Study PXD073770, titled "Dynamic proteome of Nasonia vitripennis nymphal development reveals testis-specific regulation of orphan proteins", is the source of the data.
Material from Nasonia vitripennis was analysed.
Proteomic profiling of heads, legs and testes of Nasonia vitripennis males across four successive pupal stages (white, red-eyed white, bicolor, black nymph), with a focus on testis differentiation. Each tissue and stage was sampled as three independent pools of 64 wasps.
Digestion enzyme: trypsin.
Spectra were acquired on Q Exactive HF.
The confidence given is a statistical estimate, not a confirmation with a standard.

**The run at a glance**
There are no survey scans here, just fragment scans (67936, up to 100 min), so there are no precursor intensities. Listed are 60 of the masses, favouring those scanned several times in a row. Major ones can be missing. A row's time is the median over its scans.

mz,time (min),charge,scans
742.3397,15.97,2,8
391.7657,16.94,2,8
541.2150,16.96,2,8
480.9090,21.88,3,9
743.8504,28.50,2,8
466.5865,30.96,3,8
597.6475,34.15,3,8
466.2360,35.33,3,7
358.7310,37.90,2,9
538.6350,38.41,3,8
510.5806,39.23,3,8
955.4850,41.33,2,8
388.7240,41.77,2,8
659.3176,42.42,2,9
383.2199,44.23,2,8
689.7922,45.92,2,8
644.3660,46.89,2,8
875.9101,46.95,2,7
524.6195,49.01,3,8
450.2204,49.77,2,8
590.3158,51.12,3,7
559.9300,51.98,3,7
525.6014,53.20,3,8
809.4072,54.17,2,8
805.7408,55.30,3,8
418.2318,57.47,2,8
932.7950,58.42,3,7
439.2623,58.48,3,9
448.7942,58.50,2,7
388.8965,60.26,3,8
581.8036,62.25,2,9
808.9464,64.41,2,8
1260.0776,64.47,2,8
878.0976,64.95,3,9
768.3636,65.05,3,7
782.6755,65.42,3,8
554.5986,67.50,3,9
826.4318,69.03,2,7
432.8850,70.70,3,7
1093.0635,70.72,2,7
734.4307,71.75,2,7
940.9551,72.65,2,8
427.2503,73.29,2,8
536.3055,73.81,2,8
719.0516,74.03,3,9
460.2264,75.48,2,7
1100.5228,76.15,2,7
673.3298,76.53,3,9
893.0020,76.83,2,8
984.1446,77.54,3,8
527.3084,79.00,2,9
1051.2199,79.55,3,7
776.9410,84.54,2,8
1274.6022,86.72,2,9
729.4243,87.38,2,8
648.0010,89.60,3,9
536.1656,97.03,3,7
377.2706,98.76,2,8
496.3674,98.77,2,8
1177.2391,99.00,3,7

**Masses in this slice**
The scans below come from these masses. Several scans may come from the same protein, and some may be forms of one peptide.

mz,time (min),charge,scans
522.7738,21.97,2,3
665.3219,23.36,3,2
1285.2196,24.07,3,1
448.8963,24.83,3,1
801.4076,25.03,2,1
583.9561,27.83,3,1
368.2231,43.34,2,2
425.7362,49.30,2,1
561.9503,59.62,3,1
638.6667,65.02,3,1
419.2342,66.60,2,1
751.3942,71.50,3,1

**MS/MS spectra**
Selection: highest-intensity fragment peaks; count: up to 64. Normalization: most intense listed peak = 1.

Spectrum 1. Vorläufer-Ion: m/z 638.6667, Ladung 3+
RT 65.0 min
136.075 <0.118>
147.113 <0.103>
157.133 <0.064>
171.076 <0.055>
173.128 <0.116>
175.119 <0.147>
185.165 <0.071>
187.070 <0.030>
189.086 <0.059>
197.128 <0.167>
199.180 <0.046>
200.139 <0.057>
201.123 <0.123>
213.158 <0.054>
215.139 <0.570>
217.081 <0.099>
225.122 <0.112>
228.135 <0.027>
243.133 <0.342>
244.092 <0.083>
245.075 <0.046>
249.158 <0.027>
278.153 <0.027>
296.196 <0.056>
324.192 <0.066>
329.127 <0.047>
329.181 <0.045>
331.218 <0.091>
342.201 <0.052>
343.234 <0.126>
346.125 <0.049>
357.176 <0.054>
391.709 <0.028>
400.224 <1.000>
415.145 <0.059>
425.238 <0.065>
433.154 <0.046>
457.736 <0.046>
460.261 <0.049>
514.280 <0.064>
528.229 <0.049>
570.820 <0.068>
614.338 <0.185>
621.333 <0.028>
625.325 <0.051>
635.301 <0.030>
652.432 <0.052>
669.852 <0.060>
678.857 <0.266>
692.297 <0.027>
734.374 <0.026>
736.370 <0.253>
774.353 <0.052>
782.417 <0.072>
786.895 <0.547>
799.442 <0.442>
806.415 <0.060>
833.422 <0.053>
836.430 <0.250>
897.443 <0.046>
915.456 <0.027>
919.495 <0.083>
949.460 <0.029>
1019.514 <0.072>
Peak annotations: int. VT-CO = 173.13, y1 = 175.12, int. LV-CO = 185.17, int. TD-CO = 189.09, int. VT = 201.12, int. LV = 213.16, a2 = 215.14, int. TD = 217.08, b2-H2O = 225.12, b2 = 243.13, int. DE = 245.08, b3-H2O = 324.19, y2 = 331.22, b3 = 342.20, int. TDE = 346.13, y6-NH3^2 = 391.71, y6^2 = 400.22, b4-H2O = 425.24, int. TDES = 433.15, y7^2 = 457.74, y3 = 460.26, y8^2 = 514.28, y9^2 = 570.82, y10^2 = 614.34, int. PIEER = 625.33, y11-H2O^2 = 669.85, y11^2 = 678.86, y12^2 = 736.37, b7 = 774.35, y6-NH3 = 782.42, y13^2 = 786.90, y6 = 799.44, y14^2 = 836.43, y7-NH3 = 897.44
Top hit: ELVTDESIIDPIEERR
Confidence: 99%

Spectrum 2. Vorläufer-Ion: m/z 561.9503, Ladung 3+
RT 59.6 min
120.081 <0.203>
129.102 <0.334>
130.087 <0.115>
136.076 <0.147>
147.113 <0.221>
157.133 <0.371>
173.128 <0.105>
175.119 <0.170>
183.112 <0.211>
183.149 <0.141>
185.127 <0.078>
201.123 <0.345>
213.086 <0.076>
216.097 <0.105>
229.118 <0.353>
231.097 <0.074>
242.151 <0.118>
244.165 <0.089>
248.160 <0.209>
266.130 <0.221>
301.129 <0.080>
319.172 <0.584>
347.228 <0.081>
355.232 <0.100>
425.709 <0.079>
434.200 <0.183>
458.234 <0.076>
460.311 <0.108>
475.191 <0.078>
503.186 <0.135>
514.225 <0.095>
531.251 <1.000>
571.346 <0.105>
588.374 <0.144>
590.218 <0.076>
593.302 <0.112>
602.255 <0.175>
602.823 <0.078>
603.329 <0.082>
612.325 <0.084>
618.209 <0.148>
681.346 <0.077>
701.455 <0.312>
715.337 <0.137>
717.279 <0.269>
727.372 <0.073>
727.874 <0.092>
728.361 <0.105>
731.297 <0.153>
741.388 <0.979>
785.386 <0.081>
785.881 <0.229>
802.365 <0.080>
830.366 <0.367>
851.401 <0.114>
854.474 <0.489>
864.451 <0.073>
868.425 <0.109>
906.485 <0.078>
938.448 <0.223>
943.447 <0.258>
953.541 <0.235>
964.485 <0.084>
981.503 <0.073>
Peak annotations: no assignments
Top hit: unassigned
Seems to contain ions of: QERPVNGSLLQLVTK/3 at m/z 561.32, with y1 = 147.11, y2 = 248.16, y3 = 347.23, y4 = 460.31, y5 = 588.37, y6 = 701.46, b8 = 868.43

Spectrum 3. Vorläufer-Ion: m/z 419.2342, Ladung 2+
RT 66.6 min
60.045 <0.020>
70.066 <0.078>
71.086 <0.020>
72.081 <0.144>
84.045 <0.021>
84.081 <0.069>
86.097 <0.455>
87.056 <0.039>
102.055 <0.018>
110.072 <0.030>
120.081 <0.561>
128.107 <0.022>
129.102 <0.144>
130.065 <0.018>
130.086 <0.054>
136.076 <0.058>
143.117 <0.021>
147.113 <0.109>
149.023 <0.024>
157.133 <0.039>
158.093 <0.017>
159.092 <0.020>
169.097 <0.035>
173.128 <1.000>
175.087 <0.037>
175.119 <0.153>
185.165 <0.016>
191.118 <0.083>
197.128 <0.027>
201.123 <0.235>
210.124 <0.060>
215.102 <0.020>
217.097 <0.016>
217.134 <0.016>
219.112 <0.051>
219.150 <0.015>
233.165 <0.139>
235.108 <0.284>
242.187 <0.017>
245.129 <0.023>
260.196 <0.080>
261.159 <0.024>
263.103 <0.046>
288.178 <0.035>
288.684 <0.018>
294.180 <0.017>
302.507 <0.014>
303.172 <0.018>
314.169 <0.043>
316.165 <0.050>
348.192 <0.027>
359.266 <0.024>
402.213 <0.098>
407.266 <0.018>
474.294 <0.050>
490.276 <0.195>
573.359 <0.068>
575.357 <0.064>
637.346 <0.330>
Peak annotations: no assignments
Top hit: not identified

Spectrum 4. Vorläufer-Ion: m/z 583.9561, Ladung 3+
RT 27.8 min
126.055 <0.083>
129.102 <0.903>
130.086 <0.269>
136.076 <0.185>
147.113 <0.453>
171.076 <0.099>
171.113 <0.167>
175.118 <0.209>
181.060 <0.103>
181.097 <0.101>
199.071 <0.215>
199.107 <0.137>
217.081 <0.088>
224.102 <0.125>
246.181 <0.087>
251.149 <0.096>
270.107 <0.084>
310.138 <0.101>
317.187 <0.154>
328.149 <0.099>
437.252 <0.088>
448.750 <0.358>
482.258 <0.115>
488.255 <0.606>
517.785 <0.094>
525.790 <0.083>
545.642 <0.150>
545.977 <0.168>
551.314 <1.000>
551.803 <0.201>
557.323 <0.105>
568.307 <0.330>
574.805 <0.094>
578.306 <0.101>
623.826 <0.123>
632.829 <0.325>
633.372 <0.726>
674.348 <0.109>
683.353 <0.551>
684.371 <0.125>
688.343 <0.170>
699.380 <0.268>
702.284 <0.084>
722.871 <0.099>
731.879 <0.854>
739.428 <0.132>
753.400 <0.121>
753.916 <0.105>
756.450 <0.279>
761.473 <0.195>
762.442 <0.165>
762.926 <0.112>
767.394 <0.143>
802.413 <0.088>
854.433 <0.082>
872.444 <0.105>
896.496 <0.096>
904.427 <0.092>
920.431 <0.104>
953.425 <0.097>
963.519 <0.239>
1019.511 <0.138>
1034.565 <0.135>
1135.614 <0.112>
Peak annotations: Y immonium = 136.08, y1 = 175.12, b2-H2O = 199.07, b2 = 217.08, b3-H2O = 270.11, int. PTE-H2O = 310.14, y5^2 = 317.19, int. PTE = 328.15, y3 = 437.25, y8^2 = 482.26, y13^3 = 488.26, y9^2 = 517.79, y10^2 = 568.31, y11-H2O^2 = 623.83, y11^2 = 632.83, y5 = 633.37, y12-H2O^2 = 674.35, y12^2 = 683.35, y13-H2O^2 = 722.87, y13^2 = 731.88, y6 = 761.47, y14^2 = 767.39, y15-NH3^2 = 802.41, y8 = 963.52, y9 = 1034.57, y10 = 1135.61
Top hit: ESAPTETASDKPVYVR
Confidence: 90%

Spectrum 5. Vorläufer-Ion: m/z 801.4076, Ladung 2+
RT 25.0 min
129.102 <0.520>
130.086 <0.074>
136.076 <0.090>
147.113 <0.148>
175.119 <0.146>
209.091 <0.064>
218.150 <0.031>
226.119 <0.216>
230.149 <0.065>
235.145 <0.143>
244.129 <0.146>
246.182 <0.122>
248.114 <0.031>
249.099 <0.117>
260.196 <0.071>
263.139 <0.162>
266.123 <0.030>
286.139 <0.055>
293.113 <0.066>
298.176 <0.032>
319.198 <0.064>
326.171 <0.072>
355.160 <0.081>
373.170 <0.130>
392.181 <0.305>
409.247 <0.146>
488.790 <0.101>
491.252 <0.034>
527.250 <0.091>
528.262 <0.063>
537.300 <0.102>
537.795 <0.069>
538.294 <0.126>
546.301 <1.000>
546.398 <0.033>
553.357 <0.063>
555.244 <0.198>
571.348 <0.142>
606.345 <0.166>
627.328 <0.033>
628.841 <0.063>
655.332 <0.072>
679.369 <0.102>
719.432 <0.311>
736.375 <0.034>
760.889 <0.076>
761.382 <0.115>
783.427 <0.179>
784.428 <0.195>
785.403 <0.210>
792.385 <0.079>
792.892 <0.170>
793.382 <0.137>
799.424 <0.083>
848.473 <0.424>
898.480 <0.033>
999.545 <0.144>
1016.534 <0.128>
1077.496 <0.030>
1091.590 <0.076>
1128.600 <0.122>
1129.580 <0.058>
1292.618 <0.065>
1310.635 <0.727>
Peak annotations: y1 = 175.12, y4 = 553.36, y10^2 = 628.84, y11^2 = 679.37, p-H2O^2 = 792.39, p-NH3^2 = 792.89, y6 = 799.42, y7 = 898.48, y8 = 999.55, y9 = 1128.60
Top hit: DETKETVMDKIHR
Confidence: 90%

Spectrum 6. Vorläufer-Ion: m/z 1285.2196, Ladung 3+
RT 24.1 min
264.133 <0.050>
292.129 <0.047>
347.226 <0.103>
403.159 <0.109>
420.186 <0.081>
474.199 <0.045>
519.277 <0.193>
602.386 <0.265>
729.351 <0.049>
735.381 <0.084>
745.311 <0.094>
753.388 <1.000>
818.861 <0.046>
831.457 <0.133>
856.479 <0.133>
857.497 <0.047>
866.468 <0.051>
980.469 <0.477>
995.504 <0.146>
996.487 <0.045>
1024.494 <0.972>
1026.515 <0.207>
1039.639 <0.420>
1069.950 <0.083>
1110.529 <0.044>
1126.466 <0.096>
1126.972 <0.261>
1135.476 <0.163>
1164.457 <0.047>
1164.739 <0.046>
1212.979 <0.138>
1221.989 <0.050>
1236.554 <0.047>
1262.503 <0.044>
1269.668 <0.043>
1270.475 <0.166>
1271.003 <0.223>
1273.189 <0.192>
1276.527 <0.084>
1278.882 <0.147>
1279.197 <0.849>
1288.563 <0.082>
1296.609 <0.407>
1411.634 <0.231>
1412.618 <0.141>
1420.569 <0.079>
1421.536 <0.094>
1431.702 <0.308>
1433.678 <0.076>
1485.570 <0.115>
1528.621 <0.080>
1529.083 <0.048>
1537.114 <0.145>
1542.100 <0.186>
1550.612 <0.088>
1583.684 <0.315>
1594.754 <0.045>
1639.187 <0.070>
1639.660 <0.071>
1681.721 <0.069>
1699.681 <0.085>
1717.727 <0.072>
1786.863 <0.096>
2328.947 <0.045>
Peak annotations: a2 = 264.13, b2 = 292.13, y3 = 347.23, b3-NH3 = 403.16, b3 = 420.19, b4-NH3 = 474.20, y5 = 519.28, y7-H2O = 735.38, y7 = 753.39, b14-NH3^2 = 818.86, y8 = 866.47, y9 = 995.50, y10 = 1110.53, b19-H2O^2 = 1126.47, b19-NH3^2 = 1126.97, b19^2 = 1135.48, b21-NH3^2 = 1212.98, p-H2O^3 = 1278.88, p-NH3^3 = 1279.20, b11 = 1288.56, y12 = 1296.61, y13 = 1411.63, b25-H2O^2 = 1420.57, b26-NH3^2 = 1485.57, y27-NH3^2 = 1528.62, y27^2 = 1537.11, b27-NH3^2 = 1542.10, b27^2 = 1550.61, y15 = 1583.68, y30^2 = 1681.72, y21 = 2328.95
Top hit: QYQASTTPHHHHVEENEEDGDDGEDEIPHGDVTK as its M+1 isotope
Confidence: 85%
Other candidates: something unlisted [15%]

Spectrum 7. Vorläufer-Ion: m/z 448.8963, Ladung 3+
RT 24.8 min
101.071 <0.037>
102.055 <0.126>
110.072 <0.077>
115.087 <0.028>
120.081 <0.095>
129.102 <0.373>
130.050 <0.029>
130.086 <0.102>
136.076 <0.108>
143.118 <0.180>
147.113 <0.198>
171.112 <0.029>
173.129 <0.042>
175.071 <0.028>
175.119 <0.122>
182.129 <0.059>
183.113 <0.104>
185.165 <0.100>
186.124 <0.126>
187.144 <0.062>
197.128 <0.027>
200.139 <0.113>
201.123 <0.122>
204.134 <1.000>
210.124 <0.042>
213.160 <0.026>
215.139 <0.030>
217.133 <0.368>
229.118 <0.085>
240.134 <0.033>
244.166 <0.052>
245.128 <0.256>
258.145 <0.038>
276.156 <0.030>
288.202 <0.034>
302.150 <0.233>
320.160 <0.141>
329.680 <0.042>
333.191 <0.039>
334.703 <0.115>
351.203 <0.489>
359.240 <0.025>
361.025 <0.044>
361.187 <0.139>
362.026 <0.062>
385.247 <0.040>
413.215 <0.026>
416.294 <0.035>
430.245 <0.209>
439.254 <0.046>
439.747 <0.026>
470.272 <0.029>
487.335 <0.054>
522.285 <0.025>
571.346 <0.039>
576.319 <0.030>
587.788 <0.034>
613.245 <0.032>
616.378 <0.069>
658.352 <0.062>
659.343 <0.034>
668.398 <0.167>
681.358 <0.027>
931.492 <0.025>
Peak annotations: Q immonium = 101.07, E immonium = 102.06, a2 = 143.12, b2 = 171.11, y1 = 175.12, y3-NH3^2 = 200.14, y3 = 416.29, y9^2 = 587.79, y7 = 931.49
Top hit: GINEEEEQLKR
Confidence: 90%

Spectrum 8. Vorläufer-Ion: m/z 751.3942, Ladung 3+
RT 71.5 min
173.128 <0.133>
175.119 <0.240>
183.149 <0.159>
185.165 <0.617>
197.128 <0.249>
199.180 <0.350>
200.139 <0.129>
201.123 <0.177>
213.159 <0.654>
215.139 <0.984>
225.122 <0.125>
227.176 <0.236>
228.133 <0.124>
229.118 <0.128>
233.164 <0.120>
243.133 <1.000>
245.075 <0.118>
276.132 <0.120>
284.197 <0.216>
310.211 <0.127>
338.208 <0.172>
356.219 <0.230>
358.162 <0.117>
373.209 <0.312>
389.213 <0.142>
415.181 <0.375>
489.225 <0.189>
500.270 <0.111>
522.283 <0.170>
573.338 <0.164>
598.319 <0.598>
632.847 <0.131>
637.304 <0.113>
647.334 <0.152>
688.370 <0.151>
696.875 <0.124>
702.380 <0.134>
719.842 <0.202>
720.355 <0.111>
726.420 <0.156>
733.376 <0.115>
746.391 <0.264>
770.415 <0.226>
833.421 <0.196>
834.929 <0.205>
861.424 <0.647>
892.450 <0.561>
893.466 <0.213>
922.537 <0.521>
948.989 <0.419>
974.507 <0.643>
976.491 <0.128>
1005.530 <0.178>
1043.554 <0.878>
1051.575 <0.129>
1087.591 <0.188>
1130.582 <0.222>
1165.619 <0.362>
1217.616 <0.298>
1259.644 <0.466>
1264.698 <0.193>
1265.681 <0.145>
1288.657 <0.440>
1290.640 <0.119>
Peak annotations: a2 = 215.14, b2-H2O = 225.12, b2 = 243.13, b3-H2O = 338.21, b3 = 356.22, int. LDE = 358.16, y3 = 373.21, y6 = 598.32, y12^2 = 632.85, y13-NH3^2 = 688.37, y13^2 = 696.88, y7 = 726.42, y14^2 = 770.42, y15^2 = 834.93, y16^2 = 892.45, y9 = 922.54, y17^2 = 948.99, y18^2 = 1005.53, y10 = 1051.58, y11 = 1165.62, y12 = 1264.70
Top hit: ELILDEFQVNEPVKPGAPEK
Confidence: 90%

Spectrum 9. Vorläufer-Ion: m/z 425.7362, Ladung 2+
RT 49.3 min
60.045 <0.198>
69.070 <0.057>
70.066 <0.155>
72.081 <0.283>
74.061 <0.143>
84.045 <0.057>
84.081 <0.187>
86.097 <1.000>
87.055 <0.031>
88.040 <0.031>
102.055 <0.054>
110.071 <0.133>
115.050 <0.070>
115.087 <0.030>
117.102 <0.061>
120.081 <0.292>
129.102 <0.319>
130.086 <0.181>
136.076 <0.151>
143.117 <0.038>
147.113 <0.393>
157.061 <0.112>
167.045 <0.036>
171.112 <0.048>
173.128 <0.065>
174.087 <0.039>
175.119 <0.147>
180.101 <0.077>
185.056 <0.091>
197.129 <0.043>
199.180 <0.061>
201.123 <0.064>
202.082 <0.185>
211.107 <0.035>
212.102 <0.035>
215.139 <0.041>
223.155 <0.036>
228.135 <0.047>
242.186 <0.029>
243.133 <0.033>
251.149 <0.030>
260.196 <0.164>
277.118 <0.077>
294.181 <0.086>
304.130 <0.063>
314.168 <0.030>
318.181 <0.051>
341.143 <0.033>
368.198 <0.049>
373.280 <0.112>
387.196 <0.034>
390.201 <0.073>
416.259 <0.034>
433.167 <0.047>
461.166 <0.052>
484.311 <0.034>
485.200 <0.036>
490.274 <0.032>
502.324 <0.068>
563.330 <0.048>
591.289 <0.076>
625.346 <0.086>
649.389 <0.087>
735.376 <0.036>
Peak annotations: a1 = 60.05, E-H2O immonium = 84.05, K-NH3 immonium = 84.08, L/I immonium = 86.10, N immonium = 87.06, E immonium = 102.06, F immonium = 120.08, y1-H2O = 129.10, y1-NH3 = 130.09, y1 = 147.11, a2 = 174.09, b2-NH3 = 185.06, b2 = 202.08, int. EL-CO = 215.14, y2-H2O = 242.19, int. EL = 243.13, y2 = 260.20, int. FE = 277.12, y3 = 373.28, int. FEL = 390.20, b4-NH3 = 461.17, y4-H2O = 484.31, y4 = 502.32, y5 = 649.39
Top hit: SNFELLK
Confidence: 99%

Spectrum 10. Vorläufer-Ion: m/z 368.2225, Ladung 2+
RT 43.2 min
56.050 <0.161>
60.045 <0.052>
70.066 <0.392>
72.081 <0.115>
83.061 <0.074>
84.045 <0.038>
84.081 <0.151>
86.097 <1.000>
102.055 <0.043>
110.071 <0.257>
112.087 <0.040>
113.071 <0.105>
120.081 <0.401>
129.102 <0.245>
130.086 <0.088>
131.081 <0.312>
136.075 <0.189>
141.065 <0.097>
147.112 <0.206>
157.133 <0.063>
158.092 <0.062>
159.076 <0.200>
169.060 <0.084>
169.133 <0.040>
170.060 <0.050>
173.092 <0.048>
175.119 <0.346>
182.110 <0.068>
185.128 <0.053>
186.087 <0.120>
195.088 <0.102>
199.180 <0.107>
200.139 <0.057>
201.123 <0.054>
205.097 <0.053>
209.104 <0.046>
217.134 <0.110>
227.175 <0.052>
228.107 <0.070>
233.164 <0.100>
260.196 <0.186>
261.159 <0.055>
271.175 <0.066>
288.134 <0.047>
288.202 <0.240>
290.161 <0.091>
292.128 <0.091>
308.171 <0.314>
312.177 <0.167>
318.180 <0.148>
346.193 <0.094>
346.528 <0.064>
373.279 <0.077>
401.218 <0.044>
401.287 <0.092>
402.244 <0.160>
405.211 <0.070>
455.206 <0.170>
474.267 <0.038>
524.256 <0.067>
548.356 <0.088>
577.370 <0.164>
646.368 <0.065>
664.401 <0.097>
Peak annotations: S immonium = 60.05, K-NH3 immonium = 84.08, L/I immonium = 86.10, F immonium = 120.08, y1-H2O = 129.10, y1-NH3 = 130.09, a2 = 131.08, b2-H2O = 141.07, y1 = 147.11, b2 = 159.08, y2 = 260.20, int. SGF = 292.13, int. GFL = 318.18, y3 = 373.28, int. SGFL = 405.21, y5 = 577.37, y6 = 664.40
Top hit: ASGFLLK
Confidence: 85%
Other candidates: something unlisted [15%]

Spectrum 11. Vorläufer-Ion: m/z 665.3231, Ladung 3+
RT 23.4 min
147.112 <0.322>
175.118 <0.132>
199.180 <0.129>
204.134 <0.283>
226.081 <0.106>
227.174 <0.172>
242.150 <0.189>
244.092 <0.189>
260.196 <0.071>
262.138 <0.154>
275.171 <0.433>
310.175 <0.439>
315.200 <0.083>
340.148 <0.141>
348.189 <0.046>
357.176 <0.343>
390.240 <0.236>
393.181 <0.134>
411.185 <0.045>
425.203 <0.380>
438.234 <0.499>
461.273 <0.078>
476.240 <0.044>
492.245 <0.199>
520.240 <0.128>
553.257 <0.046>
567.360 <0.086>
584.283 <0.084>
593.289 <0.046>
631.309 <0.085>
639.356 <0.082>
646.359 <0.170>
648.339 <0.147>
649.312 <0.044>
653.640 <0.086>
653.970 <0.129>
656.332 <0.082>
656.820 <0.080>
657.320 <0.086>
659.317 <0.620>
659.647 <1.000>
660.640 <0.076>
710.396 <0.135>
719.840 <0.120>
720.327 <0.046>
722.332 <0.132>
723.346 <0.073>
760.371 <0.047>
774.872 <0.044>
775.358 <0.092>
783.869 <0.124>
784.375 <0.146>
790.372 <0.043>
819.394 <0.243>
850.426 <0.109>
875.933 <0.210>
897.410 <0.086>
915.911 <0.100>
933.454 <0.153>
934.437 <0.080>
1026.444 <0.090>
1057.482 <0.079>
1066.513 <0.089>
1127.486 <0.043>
Peak annotations: y1 = 147.11, b2-H2O = 226.08, b2 = 244.09, y2 = 262.14, b3-NH3 = 340.15, b3 = 357.18, y3 = 393.18, b4-NH3 = 411.19, y8^2 = 476.24, y4 = 492.25, y5 = 593.29, p-H2O^3 = 659.32, p-NH3^3 = 659.65, y12^2 = 719.84, y6 = 722.33, y13-H2O^2 = 774.87, y13-NH3^2 = 775.36, y13^2 = 783.87, y13^2+i = 784.38, y14^2 = 819.39, y7 = 850.43, y15^2 = 875.93, b8-NH3 = 897.41, b16-NH3^2 = 915.91, y16^2 = 933.45, y8-NH3 = 934.44, b9-NH3 = 1026.44, b10-NH3 = 1127.49
Top hit: QDLAQSRDETKETVMDK
Confidence: 99%

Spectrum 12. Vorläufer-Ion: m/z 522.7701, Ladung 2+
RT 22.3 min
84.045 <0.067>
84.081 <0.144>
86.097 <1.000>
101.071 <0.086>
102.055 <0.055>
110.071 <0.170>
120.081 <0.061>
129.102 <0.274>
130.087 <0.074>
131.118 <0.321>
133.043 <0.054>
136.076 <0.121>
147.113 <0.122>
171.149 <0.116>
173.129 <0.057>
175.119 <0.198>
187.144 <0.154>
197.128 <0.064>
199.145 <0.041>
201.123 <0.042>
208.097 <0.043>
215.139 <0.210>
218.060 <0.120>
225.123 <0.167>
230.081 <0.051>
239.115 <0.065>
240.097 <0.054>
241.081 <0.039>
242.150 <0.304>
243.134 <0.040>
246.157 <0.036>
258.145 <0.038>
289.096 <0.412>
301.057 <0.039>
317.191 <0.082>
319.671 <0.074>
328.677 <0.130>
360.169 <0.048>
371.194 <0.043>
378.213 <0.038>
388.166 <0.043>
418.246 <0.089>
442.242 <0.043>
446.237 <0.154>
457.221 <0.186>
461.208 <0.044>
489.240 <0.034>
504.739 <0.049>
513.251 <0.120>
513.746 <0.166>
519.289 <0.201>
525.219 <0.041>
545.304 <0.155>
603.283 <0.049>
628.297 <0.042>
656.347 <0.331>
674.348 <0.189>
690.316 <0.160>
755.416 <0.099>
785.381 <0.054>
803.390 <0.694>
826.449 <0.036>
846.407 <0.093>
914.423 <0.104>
Peak annotations: E-H2O immonium = 84.05, L/I immonium = 86.10, Q immonium = 101.07, E immonium = 102.06, y1 = 175.12, b2-NH3 = 225.12, b2 = 242.15, y2 = 246.16, y3 = 317.19, b3 = 371.19, y4 = 446.24, y8-H2O^2 = 457.22, y5 = 545.30, y6 = 674.35, y7-H2O = 785.38, y7 = 803.39, y8-NH3 = 914.42
Top hit: LQEEVEAAR
Confidence: 99%

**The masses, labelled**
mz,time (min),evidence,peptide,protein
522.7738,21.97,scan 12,LQEEVEAAR,Moesin/ezrin/radixin homolog 1 (A0A7M7QC35)
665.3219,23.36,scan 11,QDLAQSRDETKETVMDK,Moesin/ezrin/radixin homolog 1 (A0A7M7QC35)
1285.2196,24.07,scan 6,QYQASTTPHHHHVEENEEDGDDGEDEIPHGDVTK as its M+1 isotope,Moesin/ezrin/radixin homolog 1 (A0A7M7QC35)
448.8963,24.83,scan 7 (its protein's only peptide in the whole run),GINEEEEQLKR,Uncharacterized protein (A0A7M7M1X6) (rests on one peptide)
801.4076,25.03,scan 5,DETKETVMDKIHR,Moesin/ezrin/radixin homolog 1 (A0A7M7QC35)
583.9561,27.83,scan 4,ESAPTETASDKPVYVR,Ubiquitin fusion degradation protein 1 homolog (A0A7M7G7C0)
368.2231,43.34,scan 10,ASGFLLK,Phosphoglycerate kinase (A0A7M7LML8)
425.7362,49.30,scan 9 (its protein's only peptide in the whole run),SNFELLK,"39S ribosomal protein L46, mitochondrial (A0A7M7GBX3) (rests on one peptide)"
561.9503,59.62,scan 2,no label,-
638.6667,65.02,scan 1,ELVTDESIIDPIEERR,Moesin/ezrin/radixin homolog 1 (A0A7M7QC35)
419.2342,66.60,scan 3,no label,-
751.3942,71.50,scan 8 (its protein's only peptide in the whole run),ELILDEFQVNEPVKPGAPEK,Major facilitator superfamily (MFS) profile domain-containing protein (A0A7M7G7S4) (rests on one peptide)

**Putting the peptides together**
- Scans 1, 5, 6, 11 and 12: 5 peptides of Moesin/ezrin/radixin homolog 1 (A0A7M7QC35). These scans cover residues 441-449, 458-507 and 525-544 of its 575 residues.